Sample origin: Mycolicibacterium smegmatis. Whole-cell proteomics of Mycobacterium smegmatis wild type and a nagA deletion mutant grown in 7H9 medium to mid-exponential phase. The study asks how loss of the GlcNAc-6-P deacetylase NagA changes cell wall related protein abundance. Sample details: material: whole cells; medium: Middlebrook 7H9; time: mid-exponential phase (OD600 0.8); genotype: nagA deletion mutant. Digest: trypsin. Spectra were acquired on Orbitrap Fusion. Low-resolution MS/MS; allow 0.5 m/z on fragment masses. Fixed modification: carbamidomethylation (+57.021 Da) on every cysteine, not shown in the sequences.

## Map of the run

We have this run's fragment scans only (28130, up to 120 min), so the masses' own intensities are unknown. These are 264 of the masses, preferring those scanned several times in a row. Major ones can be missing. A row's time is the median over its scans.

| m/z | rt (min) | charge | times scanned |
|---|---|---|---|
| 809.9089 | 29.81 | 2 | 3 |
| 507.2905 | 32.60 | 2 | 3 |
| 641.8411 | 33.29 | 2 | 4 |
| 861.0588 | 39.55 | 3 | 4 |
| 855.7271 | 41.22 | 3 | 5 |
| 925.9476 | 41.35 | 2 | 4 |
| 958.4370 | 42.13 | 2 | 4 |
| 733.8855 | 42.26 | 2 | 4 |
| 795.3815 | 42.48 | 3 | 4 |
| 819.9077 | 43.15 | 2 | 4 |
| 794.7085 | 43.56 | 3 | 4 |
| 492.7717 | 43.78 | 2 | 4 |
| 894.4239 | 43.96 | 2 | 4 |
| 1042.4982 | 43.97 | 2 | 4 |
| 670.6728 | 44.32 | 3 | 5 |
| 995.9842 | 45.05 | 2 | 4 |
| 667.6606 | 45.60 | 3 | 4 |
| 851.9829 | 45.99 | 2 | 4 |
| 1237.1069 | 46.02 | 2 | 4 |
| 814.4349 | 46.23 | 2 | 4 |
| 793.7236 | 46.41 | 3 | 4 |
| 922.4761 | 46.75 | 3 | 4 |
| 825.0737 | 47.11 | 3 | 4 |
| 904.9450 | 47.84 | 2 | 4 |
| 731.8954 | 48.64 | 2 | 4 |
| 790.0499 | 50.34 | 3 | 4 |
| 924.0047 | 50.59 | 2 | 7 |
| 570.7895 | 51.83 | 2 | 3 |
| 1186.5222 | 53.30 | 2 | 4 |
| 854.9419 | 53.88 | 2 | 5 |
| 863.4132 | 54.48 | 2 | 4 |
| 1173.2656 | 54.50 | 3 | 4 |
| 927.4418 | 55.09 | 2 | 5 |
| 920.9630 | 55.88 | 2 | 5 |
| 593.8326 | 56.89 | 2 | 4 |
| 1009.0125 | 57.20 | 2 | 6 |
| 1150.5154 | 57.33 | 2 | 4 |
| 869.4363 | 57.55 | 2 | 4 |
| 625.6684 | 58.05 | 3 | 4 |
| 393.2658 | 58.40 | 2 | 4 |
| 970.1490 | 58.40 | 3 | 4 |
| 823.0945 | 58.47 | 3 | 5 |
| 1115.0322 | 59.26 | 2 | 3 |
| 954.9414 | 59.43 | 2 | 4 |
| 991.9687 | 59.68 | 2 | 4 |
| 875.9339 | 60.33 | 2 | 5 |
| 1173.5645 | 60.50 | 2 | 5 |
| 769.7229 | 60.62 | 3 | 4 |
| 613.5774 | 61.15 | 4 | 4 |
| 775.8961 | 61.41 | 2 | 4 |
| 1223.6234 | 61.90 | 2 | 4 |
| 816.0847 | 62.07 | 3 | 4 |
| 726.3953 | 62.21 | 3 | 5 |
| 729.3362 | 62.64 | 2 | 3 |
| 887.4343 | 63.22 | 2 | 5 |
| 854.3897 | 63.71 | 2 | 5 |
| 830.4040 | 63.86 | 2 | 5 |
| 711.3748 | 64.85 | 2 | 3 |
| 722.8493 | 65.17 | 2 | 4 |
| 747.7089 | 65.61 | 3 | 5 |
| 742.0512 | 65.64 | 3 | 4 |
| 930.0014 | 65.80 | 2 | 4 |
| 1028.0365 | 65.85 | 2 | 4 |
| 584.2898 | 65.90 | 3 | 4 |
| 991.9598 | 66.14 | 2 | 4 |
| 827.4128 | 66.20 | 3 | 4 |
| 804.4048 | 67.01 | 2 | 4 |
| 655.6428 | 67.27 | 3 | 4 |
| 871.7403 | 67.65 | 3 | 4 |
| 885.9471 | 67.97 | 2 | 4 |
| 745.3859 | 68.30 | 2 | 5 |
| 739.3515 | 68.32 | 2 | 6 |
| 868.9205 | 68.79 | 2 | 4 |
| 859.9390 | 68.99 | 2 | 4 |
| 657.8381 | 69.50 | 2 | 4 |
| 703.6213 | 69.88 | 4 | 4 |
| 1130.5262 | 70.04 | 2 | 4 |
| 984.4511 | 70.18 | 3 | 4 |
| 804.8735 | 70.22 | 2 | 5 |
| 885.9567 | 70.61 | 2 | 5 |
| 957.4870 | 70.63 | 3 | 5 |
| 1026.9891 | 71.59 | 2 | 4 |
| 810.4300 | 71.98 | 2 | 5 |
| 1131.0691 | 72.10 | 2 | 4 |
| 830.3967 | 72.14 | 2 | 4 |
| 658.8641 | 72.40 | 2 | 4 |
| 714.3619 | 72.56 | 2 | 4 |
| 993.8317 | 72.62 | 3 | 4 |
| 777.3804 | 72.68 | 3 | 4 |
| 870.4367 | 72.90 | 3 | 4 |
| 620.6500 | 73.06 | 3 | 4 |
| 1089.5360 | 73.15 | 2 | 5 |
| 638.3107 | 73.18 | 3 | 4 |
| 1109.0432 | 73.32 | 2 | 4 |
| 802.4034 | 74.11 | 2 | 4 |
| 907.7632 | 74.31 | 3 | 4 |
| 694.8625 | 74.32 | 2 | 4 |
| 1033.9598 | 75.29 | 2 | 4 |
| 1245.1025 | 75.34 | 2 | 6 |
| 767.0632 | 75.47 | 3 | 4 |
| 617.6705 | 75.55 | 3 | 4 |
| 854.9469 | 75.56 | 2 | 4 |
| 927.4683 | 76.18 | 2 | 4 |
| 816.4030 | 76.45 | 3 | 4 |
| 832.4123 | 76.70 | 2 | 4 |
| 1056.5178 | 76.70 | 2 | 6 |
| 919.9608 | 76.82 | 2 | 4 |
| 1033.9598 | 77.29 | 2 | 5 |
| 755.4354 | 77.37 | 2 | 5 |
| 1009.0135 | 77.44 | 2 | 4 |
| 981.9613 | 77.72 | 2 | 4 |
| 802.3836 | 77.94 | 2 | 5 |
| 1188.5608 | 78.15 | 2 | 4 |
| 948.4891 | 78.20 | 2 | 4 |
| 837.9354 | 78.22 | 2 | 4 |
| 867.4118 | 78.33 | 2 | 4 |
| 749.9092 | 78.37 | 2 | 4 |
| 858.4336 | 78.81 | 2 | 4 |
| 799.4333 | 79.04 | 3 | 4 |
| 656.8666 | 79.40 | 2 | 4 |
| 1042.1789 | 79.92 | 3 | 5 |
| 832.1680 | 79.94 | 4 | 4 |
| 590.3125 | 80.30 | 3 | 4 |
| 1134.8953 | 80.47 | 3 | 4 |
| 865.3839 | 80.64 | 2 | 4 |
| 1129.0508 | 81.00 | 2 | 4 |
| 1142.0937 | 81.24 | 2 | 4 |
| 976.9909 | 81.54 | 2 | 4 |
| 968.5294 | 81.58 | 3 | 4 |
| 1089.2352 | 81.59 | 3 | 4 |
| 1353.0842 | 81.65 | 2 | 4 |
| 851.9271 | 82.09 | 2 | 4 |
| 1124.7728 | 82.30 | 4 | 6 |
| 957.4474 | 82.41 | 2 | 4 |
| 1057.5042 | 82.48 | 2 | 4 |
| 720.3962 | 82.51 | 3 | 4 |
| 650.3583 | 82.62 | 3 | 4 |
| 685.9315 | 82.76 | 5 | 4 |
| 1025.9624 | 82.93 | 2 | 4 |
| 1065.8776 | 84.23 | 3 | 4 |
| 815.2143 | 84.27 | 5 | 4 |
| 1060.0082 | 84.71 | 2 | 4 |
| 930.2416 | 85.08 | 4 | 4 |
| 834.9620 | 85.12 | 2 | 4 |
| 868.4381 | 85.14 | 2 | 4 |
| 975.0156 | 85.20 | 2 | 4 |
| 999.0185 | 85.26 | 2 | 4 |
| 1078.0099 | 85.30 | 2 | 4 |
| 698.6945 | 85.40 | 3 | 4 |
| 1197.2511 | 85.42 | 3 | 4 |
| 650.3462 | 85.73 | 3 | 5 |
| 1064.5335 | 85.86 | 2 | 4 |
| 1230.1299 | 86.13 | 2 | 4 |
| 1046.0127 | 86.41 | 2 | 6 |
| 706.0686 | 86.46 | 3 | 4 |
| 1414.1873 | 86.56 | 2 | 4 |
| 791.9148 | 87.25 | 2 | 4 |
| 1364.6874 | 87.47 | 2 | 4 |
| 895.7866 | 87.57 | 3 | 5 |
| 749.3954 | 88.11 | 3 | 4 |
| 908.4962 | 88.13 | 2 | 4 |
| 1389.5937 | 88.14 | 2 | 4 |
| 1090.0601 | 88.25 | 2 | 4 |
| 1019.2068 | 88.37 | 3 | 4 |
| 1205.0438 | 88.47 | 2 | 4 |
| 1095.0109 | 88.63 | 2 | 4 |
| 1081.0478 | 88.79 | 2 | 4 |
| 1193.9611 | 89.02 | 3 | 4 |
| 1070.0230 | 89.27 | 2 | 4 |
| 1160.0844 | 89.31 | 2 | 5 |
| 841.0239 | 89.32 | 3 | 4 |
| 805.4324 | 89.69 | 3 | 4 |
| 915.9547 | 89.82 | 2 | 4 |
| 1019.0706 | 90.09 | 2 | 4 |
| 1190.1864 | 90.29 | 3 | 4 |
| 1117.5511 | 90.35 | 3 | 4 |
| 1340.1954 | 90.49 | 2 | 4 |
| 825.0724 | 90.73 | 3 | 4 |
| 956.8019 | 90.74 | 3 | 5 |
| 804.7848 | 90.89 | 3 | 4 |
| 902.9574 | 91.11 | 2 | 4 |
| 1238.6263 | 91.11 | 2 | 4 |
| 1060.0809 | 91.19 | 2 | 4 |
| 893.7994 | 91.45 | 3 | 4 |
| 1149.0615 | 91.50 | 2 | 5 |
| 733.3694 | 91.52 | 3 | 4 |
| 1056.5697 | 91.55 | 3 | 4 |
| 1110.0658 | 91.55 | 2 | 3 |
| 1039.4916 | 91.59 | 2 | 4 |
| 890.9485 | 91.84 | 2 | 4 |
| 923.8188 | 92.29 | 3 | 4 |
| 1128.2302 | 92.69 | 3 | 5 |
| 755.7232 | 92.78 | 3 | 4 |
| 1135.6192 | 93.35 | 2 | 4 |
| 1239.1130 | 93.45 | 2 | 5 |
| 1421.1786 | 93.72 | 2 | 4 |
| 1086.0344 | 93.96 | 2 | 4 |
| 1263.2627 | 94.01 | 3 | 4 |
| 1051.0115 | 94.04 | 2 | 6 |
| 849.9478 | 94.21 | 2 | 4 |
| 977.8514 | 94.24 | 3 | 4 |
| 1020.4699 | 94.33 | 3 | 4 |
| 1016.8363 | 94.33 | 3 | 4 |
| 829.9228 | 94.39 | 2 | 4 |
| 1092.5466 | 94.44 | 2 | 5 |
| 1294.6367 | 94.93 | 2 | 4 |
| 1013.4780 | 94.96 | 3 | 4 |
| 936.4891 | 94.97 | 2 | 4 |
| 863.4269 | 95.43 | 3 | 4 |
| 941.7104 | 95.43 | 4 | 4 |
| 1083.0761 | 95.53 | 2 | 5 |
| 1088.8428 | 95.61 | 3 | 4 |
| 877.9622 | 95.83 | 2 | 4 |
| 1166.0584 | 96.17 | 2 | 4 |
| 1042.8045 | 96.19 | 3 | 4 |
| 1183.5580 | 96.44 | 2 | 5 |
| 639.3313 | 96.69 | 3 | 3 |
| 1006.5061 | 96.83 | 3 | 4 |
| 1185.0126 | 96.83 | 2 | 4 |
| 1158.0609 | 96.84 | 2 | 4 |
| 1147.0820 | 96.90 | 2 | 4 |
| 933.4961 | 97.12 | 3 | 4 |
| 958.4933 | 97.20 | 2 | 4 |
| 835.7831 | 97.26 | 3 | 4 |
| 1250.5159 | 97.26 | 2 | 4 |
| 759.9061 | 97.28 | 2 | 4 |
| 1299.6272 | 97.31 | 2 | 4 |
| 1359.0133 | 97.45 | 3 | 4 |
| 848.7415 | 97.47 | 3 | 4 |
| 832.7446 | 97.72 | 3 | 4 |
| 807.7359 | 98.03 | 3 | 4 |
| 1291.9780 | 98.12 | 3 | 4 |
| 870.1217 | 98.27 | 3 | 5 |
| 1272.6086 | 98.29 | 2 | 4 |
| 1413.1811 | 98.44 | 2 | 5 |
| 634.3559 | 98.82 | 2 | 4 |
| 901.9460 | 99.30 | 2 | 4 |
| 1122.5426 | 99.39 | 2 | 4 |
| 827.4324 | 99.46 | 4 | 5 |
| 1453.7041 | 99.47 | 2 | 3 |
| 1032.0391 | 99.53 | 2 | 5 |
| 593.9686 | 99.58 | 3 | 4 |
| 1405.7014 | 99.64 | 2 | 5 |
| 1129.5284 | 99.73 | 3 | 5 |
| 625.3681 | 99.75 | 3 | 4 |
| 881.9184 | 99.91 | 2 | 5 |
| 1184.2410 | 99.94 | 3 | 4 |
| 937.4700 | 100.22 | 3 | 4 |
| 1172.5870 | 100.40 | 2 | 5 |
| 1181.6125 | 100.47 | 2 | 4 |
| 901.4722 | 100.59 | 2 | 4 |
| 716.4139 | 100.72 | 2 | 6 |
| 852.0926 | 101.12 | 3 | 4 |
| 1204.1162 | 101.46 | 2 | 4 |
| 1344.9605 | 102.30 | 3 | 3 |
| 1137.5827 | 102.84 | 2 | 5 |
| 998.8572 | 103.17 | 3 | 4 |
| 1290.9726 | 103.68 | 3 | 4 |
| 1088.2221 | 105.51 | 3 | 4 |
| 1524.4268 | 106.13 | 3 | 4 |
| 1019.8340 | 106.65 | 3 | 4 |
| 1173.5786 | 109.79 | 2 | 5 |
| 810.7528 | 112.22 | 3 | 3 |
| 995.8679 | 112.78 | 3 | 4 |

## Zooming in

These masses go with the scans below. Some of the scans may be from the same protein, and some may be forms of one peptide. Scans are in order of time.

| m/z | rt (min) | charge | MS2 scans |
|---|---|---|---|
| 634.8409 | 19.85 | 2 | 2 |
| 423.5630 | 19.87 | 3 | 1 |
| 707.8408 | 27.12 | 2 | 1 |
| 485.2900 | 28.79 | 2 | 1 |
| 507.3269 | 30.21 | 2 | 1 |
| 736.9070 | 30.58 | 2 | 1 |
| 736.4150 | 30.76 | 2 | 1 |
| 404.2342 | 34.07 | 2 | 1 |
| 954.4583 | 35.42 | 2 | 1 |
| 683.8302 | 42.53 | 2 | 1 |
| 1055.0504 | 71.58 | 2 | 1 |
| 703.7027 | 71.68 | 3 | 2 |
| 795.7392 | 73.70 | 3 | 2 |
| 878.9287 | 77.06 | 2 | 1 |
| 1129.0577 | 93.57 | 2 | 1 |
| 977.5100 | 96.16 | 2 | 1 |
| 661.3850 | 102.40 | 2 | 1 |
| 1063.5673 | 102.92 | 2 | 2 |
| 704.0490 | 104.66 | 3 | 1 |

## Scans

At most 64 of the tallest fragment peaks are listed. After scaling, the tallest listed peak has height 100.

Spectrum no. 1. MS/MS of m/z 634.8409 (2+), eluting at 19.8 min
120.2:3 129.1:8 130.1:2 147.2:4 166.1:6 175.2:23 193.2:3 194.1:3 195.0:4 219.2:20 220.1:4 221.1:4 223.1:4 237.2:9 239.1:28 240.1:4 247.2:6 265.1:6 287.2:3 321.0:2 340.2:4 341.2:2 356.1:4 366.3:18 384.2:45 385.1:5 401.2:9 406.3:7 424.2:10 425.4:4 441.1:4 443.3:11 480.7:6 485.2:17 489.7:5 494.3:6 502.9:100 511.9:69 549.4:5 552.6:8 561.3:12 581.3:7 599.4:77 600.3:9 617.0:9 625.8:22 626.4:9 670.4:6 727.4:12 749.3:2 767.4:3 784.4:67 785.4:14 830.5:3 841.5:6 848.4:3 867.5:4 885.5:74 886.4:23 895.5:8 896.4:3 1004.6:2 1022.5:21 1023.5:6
Labelled peaks:
175.2: y1 +R
401.2: y3 +PE
599.4: y5 +PT
727.4: y6 +K
784.4: y7 +G
885.5: y8 +T
443.3: y8²⁺
1022.5: y9 +H
511.9: y9²⁺
561.3: y10²⁺ +V
247.2: b2 +FV
384.2: b3 +H
485.2: b4 +T
670.4: b6 +GK
287.2: y2-NH3
581.3: y5-H2O
867.5: y8-H2O
1004.6: y9-H2O
502.9: y9-H2O²⁺
366.3: b3-H2O
749.3: b7-H2O
219.2: a2
625.8: p-H2O²⁺
385.1: b3 13C
600.3: y5 13C
785.4: y7 13C
886.4: y8 13C
1023.5: y9 13C
Sequences that fit:
- FVHTGKPTPER: very high
Protein: Acyl-CoA synthase (MSMEG_5114, A0R2H4)

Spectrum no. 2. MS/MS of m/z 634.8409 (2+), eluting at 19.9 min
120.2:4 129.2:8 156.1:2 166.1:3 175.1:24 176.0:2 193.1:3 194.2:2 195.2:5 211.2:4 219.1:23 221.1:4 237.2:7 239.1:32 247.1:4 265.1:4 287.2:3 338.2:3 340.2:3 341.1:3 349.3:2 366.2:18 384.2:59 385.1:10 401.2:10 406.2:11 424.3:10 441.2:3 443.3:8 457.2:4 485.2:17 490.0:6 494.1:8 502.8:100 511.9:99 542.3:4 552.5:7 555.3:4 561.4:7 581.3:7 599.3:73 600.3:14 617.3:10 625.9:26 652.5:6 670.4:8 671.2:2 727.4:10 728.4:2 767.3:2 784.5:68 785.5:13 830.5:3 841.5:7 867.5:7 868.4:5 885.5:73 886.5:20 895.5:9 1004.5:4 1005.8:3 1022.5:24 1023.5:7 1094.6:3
Same precursor as scan 1 and at about the same time. Recurring here: scan 1's y5, y6, y7, y8, y8²⁺, y9, y9²⁺ and y10²⁺.
Labelled peaks:
175.1: y1 +R
401.2: y3 +PE
599.3: y5 +PT
727.4: y6 +K
784.5: y7 +G
885.5: y8 +T
443.3: y8²⁺
1022.5: y9 +H
511.9: y9²⁺
561.4: y10²⁺ +V
247.1: b2 +FV
384.2: b3 +H
485.2: b4 +T
542.3: b5 +G
670.4: b6 +K
1094.6: b10
287.2: y2-NH3
581.3: y5-H2O
867.5: y8-H2O
1004.5: y9-H2O
502.8: y9-H2O²⁺
366.2: b3-H2O
652.5: b6-H2O
219.1: a2
457.2: a4
625.9: p-H2O²⁺
385.1: b3 13C
600.3: y5 13C
728.4: y6 13C
785.5: y7 13C
886.5: y8 13C
1023.5: y9 13C
Sequences that fit:
- FVHTGKPTPER: very high
Protein: Acyl-CoA synthase (MSMEG_5114, A0R2H4)

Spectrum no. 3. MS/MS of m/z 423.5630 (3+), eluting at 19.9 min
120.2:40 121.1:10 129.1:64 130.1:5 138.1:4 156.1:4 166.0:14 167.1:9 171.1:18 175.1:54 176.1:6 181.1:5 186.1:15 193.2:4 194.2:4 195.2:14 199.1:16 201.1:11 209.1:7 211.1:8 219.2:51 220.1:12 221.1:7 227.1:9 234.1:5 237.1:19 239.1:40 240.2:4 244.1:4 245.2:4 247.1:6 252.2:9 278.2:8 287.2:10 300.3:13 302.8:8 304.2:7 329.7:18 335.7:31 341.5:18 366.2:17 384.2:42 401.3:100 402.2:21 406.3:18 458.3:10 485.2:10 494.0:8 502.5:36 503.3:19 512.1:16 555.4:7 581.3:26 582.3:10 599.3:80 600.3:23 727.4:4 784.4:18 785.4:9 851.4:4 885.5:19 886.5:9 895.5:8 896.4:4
The same neutral mass as scan 1, at another charge and at about the same time. Recurring here: scan 1's b4, y1, y3, y5, y6, y7, y8 and y9²⁺.
Labelled peaks:
175.1: y1 +R
304.2: y2 +E
401.3: y3 +P
201.1: y3²⁺
502.5: y4 +T
599.3: y5 +P
300.3: y5²⁺
727.4: y6 +K
784.4: y7 +G
885.5: y8 +T
512.1: y9²⁺ +H
247.1: b2 +FV
485.2: b4 +HT
335.7: b6²⁺ +GK
581.3: y5-H2O
366.2: b3-H2O
219.2: a2
384.2: b3 or b7²⁺
120.2: immonium F
402.2: y3 13C
582.3: y5-H2O 13C
600.3: y5 13C
785.4: y7 13C
886.5: y8 13C
Sequences that fit:
- FVHTGKPTPER: very high
Protein: Acyl-CoA synthase (MSMEG_5114, A0R2H4)

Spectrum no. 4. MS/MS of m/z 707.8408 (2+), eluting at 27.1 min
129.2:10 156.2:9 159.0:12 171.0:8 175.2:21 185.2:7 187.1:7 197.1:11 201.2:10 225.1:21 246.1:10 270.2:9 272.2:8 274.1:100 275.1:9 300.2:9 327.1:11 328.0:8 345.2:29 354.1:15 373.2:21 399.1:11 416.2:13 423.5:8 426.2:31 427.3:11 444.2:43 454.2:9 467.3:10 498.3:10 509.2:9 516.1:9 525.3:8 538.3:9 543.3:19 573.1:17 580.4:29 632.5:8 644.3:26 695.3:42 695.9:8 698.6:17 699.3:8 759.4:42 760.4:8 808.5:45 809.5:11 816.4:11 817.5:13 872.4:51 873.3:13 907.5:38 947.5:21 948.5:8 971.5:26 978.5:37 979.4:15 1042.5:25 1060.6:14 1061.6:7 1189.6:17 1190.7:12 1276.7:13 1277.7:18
Labelled peaks:
175.2: y1 +R
516.1: y4 +GM(ox)H
573.1: y5 +G
644.3: y6 +A
759.4: y7 +D
872.4: y8 +I
971.5: y9 +V
1042.5: y10 +A
159.0: b2 +TG
274.1: b3 +D
373.2: b4 +V
444.2: b5 +A
543.3: b6 +V
498.3: y4-H2O
426.2: b5-H2O
525.3: b6-H2O
246.1: a3
345.2: a4
416.2: a5
427.3: b5-H2O 13C
760.4: y7 13C
873.3: y8 13C
Sequences that fit:
- TGDVAVIDAGGM(ox)HR: very high
Protein: Acyl-CoA synthase (MSMEG_5114, A0R2H4)

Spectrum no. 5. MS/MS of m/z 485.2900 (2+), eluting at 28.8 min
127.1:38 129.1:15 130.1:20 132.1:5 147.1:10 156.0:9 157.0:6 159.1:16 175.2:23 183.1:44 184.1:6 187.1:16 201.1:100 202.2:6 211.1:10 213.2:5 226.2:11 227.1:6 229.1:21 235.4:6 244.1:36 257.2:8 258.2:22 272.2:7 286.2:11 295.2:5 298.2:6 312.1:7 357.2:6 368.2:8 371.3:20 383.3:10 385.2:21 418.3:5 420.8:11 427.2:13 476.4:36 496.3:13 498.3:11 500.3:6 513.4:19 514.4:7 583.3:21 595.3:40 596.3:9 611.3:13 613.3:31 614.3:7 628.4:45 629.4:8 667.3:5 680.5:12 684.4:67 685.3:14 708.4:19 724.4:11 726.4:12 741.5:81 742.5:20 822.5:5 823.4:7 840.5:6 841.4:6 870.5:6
Labelled peaks:
147.1: y1 +K
244.1: y2 +P
357.2: y3 +L
513.4: y4 +R
257.2: y4²⁺
628.4: y5 +D
741.5: y6 +I
371.3: y6²⁺
840.5: y7 +V
420.8: y7²⁺
229.1: b2 +EV
613.3: b5 +IDR
726.4: b6 +L
823.4: b7 +P
129.1: y1-H2O
130.1: y1-NH3
226.2: y2-H2O
496.3: y4-NH3
611.3: y5-NH3
822.5: y7-H2O
211.1: b2-H2O
595.3: b5-H2O
708.4: b6-H2O
201.1: a2
476.4: p-H2O²⁺
514.4: y4 13C
614.3: b5 13C
629.4: y5 13C
742.5: y6 13C
Sequences that fit:
- EVIDRLPK: very high
Protein: Nucleotidyl transferase (mpg1, I7G505)

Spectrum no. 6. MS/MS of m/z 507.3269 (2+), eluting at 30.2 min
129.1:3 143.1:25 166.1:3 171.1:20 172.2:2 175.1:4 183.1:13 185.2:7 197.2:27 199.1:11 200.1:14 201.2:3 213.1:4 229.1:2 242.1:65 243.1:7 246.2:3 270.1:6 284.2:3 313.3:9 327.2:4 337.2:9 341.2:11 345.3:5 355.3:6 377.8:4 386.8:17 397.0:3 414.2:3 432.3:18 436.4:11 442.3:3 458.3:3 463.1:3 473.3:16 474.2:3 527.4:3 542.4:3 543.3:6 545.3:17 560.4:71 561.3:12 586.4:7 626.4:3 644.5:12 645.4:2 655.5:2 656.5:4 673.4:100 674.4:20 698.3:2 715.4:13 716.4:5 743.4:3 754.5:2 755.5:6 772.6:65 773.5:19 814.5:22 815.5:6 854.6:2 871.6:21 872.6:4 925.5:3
Labelled peaks:
473.3: y4
560.4: y5 +S
673.4: y6 +L
337.2: y6²⁺
772.6: y7 +V
386.8: y7²⁺
871.6: y8 +V
143.1: b2 +AA
242.1: b3 +V
341.2: b4 +V
129.1: y1-H2O
542.4: y5-H2O
543.3: y5-NH3
655.5: y6-H2O
656.5: y6-NH3
754.5: y7-H2O
755.5: y7-NH3
854.6: y8-NH3
313.3: a4
436.4: y8²⁺ or b5-H2O
474.2: y4 13C
561.3: y5 13C
674.4: y6 13C
773.5: y7 13C
872.6: y8 13C
Sequences that fit:
- AAVVLSGLRK: very high
Protein: Uncharacterized protein MSMEG_6518/MSMEI_6344 (MSMEG_6518, A0R6E3)

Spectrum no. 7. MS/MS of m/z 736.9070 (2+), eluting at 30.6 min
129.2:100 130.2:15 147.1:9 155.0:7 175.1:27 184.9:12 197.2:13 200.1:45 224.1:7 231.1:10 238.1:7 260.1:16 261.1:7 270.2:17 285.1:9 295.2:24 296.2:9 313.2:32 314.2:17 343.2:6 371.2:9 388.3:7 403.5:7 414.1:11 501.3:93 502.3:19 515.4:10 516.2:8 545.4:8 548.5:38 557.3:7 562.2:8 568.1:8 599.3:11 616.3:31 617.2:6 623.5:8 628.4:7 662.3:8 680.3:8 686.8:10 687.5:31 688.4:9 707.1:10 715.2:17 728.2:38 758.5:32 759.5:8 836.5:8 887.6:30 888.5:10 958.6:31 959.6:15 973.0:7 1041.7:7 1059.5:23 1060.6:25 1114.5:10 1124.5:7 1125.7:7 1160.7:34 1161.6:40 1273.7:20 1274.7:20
Labelled peaks:
175.1: y1 +R
501.3: y5
616.3: y6 +N(deam)
687.5: y7 +A
758.5: y8 +A
887.6: y9 +E
958.6: y10 +A
1059.5: y11 +T
1160.7: y12 +T
1273.7: y13 +L
200.1: b2 +AK
313.2: b3 +L
414.1: b4 +T
515.4: b5 +T
715.2: b7 +AE
599.3: y6-NH3
1041.7: y11-H2O
628.4: y13-H2O²⁺
295.2: b3-H2O
1124.5: b12-H2O
1125.7: b12-NH3
285.1: a3
728.2: p-H2O²⁺
502.3: y5 13C
617.2: y6 13C
688.4: y7 13C
759.5: y8 13C
888.5: y9 13C
959.6: y10 13C
1274.7: y13 13C
Sequences that fit:
- AKLTTAEAAN(deam)GIGVR: high
Protein: Uncharacterized protein MSMEG_6518/MSMEI_6344 (MSMEG_6518, A0R6E3)

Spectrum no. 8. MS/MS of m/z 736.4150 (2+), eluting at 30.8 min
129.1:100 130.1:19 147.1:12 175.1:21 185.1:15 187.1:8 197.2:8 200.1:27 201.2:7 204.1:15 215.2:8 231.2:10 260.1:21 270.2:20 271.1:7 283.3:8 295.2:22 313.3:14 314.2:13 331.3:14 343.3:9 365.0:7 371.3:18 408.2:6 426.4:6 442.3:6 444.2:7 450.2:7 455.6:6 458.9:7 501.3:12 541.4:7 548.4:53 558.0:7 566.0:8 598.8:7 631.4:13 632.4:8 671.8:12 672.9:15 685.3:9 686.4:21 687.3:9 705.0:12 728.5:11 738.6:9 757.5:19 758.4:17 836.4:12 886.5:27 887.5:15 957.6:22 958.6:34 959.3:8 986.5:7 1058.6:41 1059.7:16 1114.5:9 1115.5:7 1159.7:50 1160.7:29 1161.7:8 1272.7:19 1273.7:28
Relative to scan 7, the neutral mass is about 0.98 Da lighter. The peaks in common include scan 7's b2, b3, y1 and y5.
Labelled peaks:
175.1: y1 +R
331.3: y3 +GV
501.3: y5 +GI
686.4: y7 +AN
757.5: y8 +A
886.5: y9 +E
957.6: y10 +A
1058.6: y11 +T
1159.7: y12 +T
1272.7: y13 +L
200.1: b2 +AK
313.3: b3 +L
426.4: y4-H2O
295.2: b3-H2O
687.3: y7 13C
887.5: y9 13C
1059.7: y11 13C
1160.7: y12 13C
Sequences that fit:
- AKLTTAEAANGIGVR: very high
Protein: Uncharacterized protein MSMEG_6518/MSMEI_6344 (MSMEG_6518, A0R6E3)

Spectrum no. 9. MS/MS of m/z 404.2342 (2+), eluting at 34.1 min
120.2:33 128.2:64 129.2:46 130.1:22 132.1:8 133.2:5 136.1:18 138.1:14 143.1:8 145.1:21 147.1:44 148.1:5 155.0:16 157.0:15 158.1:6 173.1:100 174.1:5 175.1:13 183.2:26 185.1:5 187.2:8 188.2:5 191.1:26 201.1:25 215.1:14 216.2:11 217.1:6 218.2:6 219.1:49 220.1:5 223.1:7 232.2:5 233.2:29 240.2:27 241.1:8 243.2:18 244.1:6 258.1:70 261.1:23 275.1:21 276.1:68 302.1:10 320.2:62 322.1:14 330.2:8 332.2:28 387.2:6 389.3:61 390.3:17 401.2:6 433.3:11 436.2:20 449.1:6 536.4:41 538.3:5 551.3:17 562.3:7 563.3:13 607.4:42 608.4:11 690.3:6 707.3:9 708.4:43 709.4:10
Labelled peaks:
147.1: y1 +K
276.1: y2 +E
389.3: y3 +L
536.4: y4 +F
607.4: y5 +A
708.4: y6 +T
201.1: b2 +VT
258.1: y2-H2O
690.3: y6-H2O
183.2: b2-H2O
401.2: b4-H2O
173.1: a2
120.2: immonium F
390.3: y3 13C
608.4: y5 13C
709.4: y6 13C
Sequences that fit:
- VTAFLEK: very high
Protein: Nucleotidyl transferase (mpg1, I7G505)

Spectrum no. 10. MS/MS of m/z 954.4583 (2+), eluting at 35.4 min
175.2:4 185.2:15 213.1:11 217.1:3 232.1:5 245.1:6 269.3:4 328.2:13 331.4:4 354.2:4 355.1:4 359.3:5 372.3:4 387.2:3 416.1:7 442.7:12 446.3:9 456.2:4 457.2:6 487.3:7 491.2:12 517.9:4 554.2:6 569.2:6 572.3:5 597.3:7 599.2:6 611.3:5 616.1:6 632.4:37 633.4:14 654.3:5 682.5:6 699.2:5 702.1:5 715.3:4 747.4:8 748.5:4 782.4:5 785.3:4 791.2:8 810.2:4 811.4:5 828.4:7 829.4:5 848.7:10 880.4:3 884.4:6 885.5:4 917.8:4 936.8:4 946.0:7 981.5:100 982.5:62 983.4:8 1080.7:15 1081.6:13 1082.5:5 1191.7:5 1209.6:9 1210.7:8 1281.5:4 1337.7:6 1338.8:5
Labelled peaks:
175.2: y1 +R
232.1: y2 +G
446.3: y4 +TI
632.4: y6 +GE
747.4: y7 +D
884.4: y8 +H
981.5: y9 +P
491.2: y9²⁺
1080.7: y10 +V
1209.6: y11 +E
1337.7: y13 +GA
848.7: y16²⁺ +DEN
213.1: b2 +LV
328.2: b3 +D
457.2: b4 +E
699.2: b7 +NGA
828.4: b8 +E
554.2: b5-NH3
611.3: b6-NH3
811.4: b8-NH3
185.2: a2
633.4: y6 13C
748.5: y7 13C
885.5: y8 13C
982.5: y9 13C
1210.7: y11 13C
1338.8: y13 13C
Sequences that fit:
- LVDENGAEVPHDGETIGR: very high
Protein: Acyl-CoA synthase (MSMEG_5114, A0R2H4)

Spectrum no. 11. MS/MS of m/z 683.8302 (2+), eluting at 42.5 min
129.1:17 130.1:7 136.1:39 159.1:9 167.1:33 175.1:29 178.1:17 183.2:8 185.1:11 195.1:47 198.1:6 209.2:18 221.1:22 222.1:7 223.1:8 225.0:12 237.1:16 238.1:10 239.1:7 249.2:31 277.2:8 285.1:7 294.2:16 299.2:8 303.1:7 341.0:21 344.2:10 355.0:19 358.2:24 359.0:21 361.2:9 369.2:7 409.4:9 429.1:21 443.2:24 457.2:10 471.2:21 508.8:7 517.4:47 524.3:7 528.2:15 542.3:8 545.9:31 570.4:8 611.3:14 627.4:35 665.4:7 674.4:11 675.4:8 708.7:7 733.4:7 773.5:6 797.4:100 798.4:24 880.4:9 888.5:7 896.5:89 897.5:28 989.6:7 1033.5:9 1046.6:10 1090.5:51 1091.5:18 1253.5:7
Labelled peaks:
175.1: y1 +R
361.2: y2 +W
524.3: y3 +Y
611.3: y4 +S
797.4: y6 +DA
896.5: y7 +V
1033.5: y8 +H
517.4: y8²⁺
1090.5: y9 +G
545.9: y9²⁺
1253.5: y10 +Y
627.4: y10²⁺
277.2: b2 +IY
471.2: b4 +GH
570.4: b5 +V
344.2: y2-NH3
665.4: y5-NH3
989.6: b9-NH3
249.2: a2
443.2: a4
136.1: immonium Y
159.1: immonium W
798.4: y6 13C
897.5: y7 13C
1091.5: y9 13C
Sequences that fit:
- IYGHVDASYWR: very high
Protein: Nucleotidyl transferase (mpg1, I7G505)

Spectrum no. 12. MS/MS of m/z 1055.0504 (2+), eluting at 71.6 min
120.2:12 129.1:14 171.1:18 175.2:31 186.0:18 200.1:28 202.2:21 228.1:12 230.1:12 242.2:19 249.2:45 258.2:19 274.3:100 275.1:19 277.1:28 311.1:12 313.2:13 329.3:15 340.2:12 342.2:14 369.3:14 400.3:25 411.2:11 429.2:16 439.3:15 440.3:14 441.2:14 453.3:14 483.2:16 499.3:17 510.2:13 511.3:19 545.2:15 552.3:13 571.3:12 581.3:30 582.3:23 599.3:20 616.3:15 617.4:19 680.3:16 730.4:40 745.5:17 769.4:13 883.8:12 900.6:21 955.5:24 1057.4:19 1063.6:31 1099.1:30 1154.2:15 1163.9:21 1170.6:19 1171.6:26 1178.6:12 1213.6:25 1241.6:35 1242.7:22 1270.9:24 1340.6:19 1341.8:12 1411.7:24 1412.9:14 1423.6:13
Labelled peaks:
175.2: y1 +R
274.3: y2 +V
545.2: y5 +VGD
616.3: y6 +A
745.5: y7 +E
1170.6: y12
1241.6: y13 +A
1340.6: y14 +V
1411.7: y15 +A
955.5: y21²⁺
200.1: b2 +AQ
599.3: b7
769.4: b9 +VA
340.2: b4-H2O
439.3: b5-H2O
510.2: b6-H2O
511.3: b6-NH3
581.3: b7-H2O
680.3: b8-H2O
571.3: a7
429.2: y4-NH3 or a5
1242.7: y13 13C
1341.8: y14 13C
1412.9: y15 13C
Sequences that fit:
- AQTGVAAVAVADPAAAEAVGDVR: very high
Protein: 1-deoxy-D-xylulose 5-phosphate reductoisomerase (dxr, A0QVH7)

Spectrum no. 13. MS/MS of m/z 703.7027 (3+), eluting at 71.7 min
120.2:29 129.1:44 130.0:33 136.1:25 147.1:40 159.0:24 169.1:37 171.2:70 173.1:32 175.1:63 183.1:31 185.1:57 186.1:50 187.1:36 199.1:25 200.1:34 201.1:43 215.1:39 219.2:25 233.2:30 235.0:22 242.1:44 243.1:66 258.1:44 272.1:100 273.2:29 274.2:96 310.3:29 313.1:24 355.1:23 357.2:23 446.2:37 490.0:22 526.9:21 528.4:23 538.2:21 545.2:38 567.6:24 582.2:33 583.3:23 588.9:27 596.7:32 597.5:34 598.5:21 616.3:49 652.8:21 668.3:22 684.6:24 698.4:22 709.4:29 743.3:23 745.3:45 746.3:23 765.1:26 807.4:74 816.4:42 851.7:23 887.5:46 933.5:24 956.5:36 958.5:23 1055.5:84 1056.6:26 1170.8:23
The same neutral mass as scan 12, in a different charge state and at about the same time. The peaks in common include scan 12's b2, y1, y2, y5, y6 and y7.
Labelled peaks:
175.1: y1 +R
274.2: y2 +V
446.2: y4 +GD
545.2: y5 +V
616.3: y6 +A
745.3: y7 +E
816.4: y8 +A
887.5: y9 +A
958.5: y10 +A
1055.5: y11 +P
528.4: y11²⁺
200.1: b2 +AQ
698.4: b8
183.1: b2-NH3
567.6: b13-H2O²⁺
746.3: y7 13C
1056.6: y11 13C
Sequences that fit:
- AQTGVAAVAVADPAAAEAVGDVR: very high
Protein: 1-deoxy-D-xylulose 5-phosphate reductoisomerase (dxr, A0QVH7)

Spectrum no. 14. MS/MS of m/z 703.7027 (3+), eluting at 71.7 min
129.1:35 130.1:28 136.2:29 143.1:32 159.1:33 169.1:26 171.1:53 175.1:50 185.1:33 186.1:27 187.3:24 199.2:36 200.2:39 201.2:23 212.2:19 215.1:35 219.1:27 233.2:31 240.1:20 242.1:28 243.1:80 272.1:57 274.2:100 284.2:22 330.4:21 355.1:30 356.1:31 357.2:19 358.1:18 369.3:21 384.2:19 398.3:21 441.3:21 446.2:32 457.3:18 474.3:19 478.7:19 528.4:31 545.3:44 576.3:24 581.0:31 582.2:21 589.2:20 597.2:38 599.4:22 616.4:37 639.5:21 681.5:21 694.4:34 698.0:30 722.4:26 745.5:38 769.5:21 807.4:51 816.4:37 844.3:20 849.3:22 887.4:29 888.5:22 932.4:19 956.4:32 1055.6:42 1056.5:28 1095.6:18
The same precursor as scan 13 and at about the same time. Shared peaks include that scan's y2, y4, y5, y6, y7, y8, y9 and y11.
Labelled peaks:
175.1: y1 +R
274.2: y2 +V
446.2: y4 +GD
545.3: y5 +V
616.4: y6 +A
745.5: y7 +E
816.4: y8 +A
887.4: y9 +A
1055.6: y11 +PA
200.2: b2 +AQ
457.3: b5 +TGV
599.4: b7 +AA
769.5: b9 +VA
576.3: b13²⁺
284.2: b3-NH3
681.5: b8-NH3
528.4: y11²⁺ or b6
1056.5: y11 13C
Sequences that fit:
- AQTGVAAVAVADPAAAEAVGDVR: very high
Protein: 1-deoxy-D-xylulose 5-phosphate reductoisomerase (dxr, A0QVH7)

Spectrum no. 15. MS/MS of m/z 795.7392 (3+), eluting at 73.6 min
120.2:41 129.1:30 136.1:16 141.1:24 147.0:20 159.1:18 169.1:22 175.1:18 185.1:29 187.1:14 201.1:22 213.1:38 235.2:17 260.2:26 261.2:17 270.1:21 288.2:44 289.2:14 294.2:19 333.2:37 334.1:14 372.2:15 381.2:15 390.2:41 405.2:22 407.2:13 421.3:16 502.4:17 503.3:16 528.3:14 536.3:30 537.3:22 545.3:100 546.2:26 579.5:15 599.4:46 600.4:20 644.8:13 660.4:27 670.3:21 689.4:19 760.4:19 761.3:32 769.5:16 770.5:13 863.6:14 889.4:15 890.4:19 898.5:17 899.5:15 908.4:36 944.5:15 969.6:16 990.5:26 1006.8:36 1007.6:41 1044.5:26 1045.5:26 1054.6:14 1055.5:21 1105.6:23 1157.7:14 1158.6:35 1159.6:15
Labelled peaks:
147.0: y1 +K
260.2: y2 +I
689.4: y6
760.4: y7 +A
889.4: y8 +E
990.5: y9 +T
1158.6: y11 +PA
644.8: y12²⁺ +E
599.4: b5
670.3: b6 +A
769.5: b7 +V
898.5: b8 +E
969.6: b9 +A
129.1: y1-H2O
1044.5: y10-NH3
1054.6: b20-H2O²⁺
600.4: b5 13C
1159.6: y11 13C
Sequences that fit:
- KDLIEAVEAEEPATEAETAQIK: very high
Protein: Uncharacterized protein MSMEG_6518/MSMEI_6344 (MSMEG_6518, A0R6E3)

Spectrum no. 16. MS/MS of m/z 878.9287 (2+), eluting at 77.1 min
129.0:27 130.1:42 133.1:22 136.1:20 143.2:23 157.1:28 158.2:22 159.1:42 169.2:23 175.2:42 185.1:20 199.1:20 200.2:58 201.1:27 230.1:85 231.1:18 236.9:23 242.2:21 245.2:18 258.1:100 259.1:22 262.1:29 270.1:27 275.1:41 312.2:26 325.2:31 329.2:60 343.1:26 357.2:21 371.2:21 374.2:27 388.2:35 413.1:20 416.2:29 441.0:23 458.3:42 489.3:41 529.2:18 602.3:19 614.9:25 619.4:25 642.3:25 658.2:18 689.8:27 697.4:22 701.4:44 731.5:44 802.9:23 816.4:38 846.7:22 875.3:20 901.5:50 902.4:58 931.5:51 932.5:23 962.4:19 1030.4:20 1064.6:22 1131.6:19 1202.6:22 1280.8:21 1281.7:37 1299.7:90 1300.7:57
Labelled peaks:
175.2: y1 +R
374.2: y3 +AQ
489.3: y4 +D
602.3: y5 +L
701.4: y6 +V
816.4: y7 +D
931.5: y8 +D
1131.6: y10 +TV
1202.6: y11 +A
1299.7: y12 +P
258.1: b2 +WA
329.2: b3 +A
458.3: b4 +E
157.1: y1-H2O
357.2: y3-NH3
230.1: a2
932.5: y8 13C
1300.7: y12 13C
Sequences that fit:
- WAAEPATVDDVLDAQR: very high
Protein: 1-deoxy-D-xylulose 5-phosphate reductoisomerase (dxr, A0QVH7)

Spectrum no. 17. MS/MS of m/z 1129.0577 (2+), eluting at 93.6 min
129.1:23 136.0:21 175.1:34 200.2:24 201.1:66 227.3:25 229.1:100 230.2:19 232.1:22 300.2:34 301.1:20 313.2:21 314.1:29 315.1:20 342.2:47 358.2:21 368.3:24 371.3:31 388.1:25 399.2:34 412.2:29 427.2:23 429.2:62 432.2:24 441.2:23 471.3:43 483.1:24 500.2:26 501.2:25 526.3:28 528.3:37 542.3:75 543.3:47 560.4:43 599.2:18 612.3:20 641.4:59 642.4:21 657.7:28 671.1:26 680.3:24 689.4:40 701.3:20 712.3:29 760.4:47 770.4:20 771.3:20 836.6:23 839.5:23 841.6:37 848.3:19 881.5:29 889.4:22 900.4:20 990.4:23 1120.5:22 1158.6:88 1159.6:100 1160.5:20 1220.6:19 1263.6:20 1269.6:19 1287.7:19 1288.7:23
Against scan 15, the neutral mass is about 128.09 Da lighter. The peaks in common include scan 15's y6, y7, y8, y9 and y11. Moved by the same mass: that scan's b5 to 471.3 (b4 here), b6 to 542.3 (b5 here), b7 to 641.4 (b6 here), b8 to 770.4 (b7 here), b9 to 841.6 (b8 here).
Labelled peaks:
560.4: y5
689.4: y6 +E
760.4: y7 +A
889.4: y8 +E
990.4: y9 +T
1158.6: y11 +PA
1287.7: y12 +E
229.1: b2 +DL
342.2: b3 +I
471.3: b4 +E
542.3: b5 +A
641.4: b6 +V
770.4: b7 +E
841.6: b8 +A
129.1: y1-H2O
371.3: y3-NH3
441.2: y4-H2O
201.1: a2
642.4: b6 13C
Sequences that fit:
- DLIEAVEAEEPATEAETAQIK: very high
Protein: Uncharacterized protein MSMEG_6518/MSMEI_6344 (MSMEG_6518, A0R6E3)

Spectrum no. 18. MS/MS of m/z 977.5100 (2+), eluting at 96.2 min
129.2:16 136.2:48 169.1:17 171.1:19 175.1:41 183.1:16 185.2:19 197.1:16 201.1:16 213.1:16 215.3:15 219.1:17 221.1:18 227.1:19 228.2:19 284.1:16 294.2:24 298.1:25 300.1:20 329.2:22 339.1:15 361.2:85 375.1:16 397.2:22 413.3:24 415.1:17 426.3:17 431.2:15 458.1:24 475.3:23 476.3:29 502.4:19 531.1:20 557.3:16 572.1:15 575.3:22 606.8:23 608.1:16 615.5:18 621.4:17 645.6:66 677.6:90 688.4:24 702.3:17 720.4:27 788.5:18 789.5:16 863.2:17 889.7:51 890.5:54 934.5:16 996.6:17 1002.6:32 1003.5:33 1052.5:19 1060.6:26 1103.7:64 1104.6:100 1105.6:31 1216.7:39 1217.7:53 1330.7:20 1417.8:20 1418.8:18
Labelled peaks:
175.1: y1 +R
361.2: y3 +GE
475.3: y4 +N
788.5: y7 +TLV
889.7: y8 +T
1002.6: y9 +I
1103.7: y10 +T
1216.7: y11 +I
221.1: b2 +YG
557.3: y5-NH3
720.4: b7-H2O
934.5: b9-H2O
Sequences that fit:
- YGSTESLITITTLVNGER: very high
Protein: Acyl-CoA synthase (MSMEG_5114, A0R2H4)

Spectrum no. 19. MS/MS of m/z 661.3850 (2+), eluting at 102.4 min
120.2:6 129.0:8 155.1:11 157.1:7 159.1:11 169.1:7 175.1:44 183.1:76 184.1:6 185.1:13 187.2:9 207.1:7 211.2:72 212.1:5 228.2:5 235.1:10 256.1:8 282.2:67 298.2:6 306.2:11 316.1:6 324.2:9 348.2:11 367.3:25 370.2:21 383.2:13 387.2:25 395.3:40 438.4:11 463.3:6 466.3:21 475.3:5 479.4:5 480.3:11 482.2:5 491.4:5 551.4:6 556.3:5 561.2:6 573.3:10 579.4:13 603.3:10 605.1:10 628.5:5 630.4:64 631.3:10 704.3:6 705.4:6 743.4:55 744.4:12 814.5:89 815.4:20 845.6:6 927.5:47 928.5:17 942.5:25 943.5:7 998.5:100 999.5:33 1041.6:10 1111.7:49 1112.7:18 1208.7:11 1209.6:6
Labelled peaks:
175.1: y1 +R
387.2: y3 +PD
573.3: y4 +W
630.4: y5 +G
743.4: y6 +L
814.5: y7 +A
927.5: y8 +L
998.5: y9 +A
1111.7: y10 +I
1208.7: y11 +P
605.1: y11²⁺
211.2: b2 +LP
324.2: b3 +I
395.3: b4 +A
579.4: b6 +LA
157.1: y1-H2O
370.2: y3-NH3
306.2: b3-H2O
561.2: b6-H2O
183.1: a2
367.3: a4
551.4: a6
159.1: immonium W
631.3: y5 13C
744.4: y6 13C
815.4: y7 13C
928.5: y8 13C
999.5: y9 13C
1112.7: y10 13C
1209.6: y11 13C
Sequences that fit:
- LPIALALGWPDR: very high
Protein: 1-deoxy-D-xylulose 5-phosphate reductoisomerase (dxr, A0QVH7)

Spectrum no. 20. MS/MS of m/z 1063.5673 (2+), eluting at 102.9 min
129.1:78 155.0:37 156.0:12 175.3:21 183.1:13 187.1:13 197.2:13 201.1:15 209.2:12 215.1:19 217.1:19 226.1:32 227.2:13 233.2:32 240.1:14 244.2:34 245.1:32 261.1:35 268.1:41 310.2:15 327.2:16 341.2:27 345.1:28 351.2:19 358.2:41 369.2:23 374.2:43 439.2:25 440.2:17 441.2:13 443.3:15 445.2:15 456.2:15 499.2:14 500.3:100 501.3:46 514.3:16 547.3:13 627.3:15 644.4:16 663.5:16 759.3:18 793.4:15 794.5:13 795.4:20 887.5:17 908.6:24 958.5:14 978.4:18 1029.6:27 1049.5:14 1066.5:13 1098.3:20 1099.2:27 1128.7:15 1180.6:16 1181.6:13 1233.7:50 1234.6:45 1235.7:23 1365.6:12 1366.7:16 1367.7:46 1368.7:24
Labelled peaks:
175.3: y1 +R
345.1: y3 +AV
644.4: y6 +IAD
887.5: y9 +GAD
958.5: y10 +A
1029.6: y11 +A
1128.7: y12 +V
1367.7: y15 +PAA
261.1: b2 +M(ox)L
374.2: b3 +L
445.2: b4 +A
327.2: y3-H2O
443.3: y4-NH3
233.2: a2
514.3: b5-H2O or y5-NH3
627.3: b6-H2O or y6-NH3
759.3: y7 or b7
1368.7: y15 13C
Sequences that fit:
- M(ox)LLASLNPAAVAAGADIADAVR: very high
Protein: Acyl-CoA synthase (MSMEG_5114, A0R2H4)

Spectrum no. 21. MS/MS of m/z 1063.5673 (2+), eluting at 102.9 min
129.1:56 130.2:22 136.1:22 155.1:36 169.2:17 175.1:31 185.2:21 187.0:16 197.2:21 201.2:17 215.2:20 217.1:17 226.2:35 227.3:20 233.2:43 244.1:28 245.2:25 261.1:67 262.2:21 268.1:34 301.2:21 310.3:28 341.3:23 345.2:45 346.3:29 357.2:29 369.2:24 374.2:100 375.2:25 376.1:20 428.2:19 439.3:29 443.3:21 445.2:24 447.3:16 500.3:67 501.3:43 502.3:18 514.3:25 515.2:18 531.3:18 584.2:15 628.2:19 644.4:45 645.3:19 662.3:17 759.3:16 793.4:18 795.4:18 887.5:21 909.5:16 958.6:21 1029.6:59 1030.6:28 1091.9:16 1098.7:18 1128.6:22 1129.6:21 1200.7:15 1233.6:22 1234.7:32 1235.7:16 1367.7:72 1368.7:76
The same precursor as scan 20 and at about the same time. Recurring here: that scan's y1, y3, y6, y9, y10, y11, y12 and y15.
Labelled peaks:
175.1: y1 +R
345.2: y3 +AV
531.3: y5 +AD
644.4: y6 +I
887.5: y9 +GAD
958.6: y10 +A
1029.6: y11 +A
1128.6: y12 +V
1367.7: y15 +PAA
261.1: b2 +M(ox)L
374.2: b3 +L
445.2: b4 +A
443.3: y4-NH3
244.1: b2-NH3
909.5: b9-H2O
233.2: a2
514.3: b5-H2O or y5-NH3
759.3: y7 or b7
375.2: b3 13C
1030.6: y11 13C
1368.7: y15 13C
Sequences that fit:
- M(ox)LLASLNPAAVAAGADIADAVR: very high
Protein: Acyl-CoA synthase (MSMEG_5114, A0R2H4)

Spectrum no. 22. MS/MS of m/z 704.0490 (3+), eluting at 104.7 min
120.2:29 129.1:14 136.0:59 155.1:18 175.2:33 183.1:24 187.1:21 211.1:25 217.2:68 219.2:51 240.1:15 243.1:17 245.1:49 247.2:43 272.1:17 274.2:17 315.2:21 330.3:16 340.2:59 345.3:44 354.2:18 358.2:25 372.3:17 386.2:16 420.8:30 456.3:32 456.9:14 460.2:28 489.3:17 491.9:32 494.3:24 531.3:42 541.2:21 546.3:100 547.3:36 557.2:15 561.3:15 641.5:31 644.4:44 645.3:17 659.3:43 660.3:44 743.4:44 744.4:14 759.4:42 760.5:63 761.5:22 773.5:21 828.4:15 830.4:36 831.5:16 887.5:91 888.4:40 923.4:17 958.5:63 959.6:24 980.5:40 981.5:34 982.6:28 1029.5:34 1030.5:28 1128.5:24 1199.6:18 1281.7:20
Against scan 20, the neutral mass is about 15.99 Da lighter. The peaks in common include scan 20's y1, y3, y6, y9, y10, y11 and y12. Shifted by that mass: scan 20's b2 to 245.1, b3 to 358.2.
Labelled peaks:
175.2: y1 +R
274.2: y2 +V
345.3: y3 +A
460.2: y4 +D
531.3: y5 +A
644.4: y6 +I
759.4: y7 +D
830.4: y8 +A
887.5: y9 +G
958.5: y10 +A
1029.5: y11 +A
1128.5: y12 +V
1199.6: y13 +A
245.1: b2 +ML
358.2: b3 +L
315.2: b6²⁺ +ASL
743.4: b7 +N
372.3: b7²⁺
420.8: b8²⁺ +P
541.2: b11²⁺ +AAV
340.2: b3-H2O
217.2: a2
330.3: a3
645.3: y6 13C
744.4: b7 13C
831.5: y8 13C
888.4: y9 13C
959.6: y10 13C
1030.5: y11 13C
Sequences that fit:
- MLLASLNPAAVAAGADIADAVR: very high
Protein: Acyl-CoA synthase (MSMEG_5114, A0R2H4)

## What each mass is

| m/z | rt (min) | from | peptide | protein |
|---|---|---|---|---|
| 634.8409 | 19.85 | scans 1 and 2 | FVHTGKPTPER | Acyl-CoA synthase (A0R2H4) |
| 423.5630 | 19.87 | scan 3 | FVHTGKPTPER | Acyl-CoA synthase (A0R2H4) |
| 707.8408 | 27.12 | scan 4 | TGDVAVIDAGGM(ox)HR | Acyl-CoA synthase (A0R2H4) |
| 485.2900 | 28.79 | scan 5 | EVIDRLPK | mpg1 |
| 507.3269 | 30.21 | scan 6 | AAVVLSGLRK | MSMEG_6518 |
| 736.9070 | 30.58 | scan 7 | AKLTTAEAAN(deam)GIGVR | MSMEG_6518 |
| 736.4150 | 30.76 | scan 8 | AKLTTAEAANGIGVR | MSMEG_6518 |
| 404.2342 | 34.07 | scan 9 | VTAFLEK | mpg1 |
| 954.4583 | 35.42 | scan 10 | LVDENGAEVPHDGETIGR | Acyl-CoA synthase (A0R2H4) |
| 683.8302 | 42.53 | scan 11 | IYGHVDASYWR | mpg1 |
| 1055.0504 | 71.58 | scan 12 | AQTGVAAVAVADPAAAEAVGDVR | dxr |
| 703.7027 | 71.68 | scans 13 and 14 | AQTGVAAVAVADPAAAEAVGDVR | dxr |
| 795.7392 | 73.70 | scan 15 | KDLIEAVEAEEPATEAETAQIK | MSMEG_6518 |
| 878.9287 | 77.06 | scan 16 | WAAEPATVDDVLDAQR | dxr |
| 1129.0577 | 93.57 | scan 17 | DLIEAVEAEEPATEAETAQIK | MSMEG_6518 |
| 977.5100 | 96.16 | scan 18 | YGSTESLITITTLVNGER | Acyl-CoA synthase (A0R2H4) |
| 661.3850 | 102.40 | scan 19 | LPIALALGWPDR | dxr |
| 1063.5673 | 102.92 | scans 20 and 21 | M(ox)LLASLNPAAVAAGADIADAVR | Acyl-CoA synthase (A0R2H4) |
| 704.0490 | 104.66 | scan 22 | MLLASLNPAAVAAGADIADAVR | Acyl-CoA synthase (A0R2H4) |

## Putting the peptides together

- Scans 1, 2, 3, 4, 10, 18, 20, 21 and 22: 5 peptides of Acyl-CoA synthase (MSMEG_5114, A0R2H4). These scans cover residues 1-22, 200-210, 272-289, 305-322 and 353-366 of its 468 residues.
- Scans 5, 9 and 11: 3 peptides of Nucleotidyl transferase (mpg1, I7G505). These scans cover residues 172-178, 197-204 and 225-235 of its 373 residues.
- Scans 6, 7, 8, 15 and 17: 4 peptides of Uncharacterized protein MSMEG_6518/MSMEI_6344 (MSMEG_6518, A0R6E3). These scans cover residues 21-30 and 85-121 of its 129 residues.
- Scans 12, 13, 14, 16 and 19: 3 peptides of 1-deoxy-D-xylulose 5-phosphate reductoisomerase (dxr, A0QVH7). These scans cover residues 59-81, 269-280 and 361-376 of its 398 residues.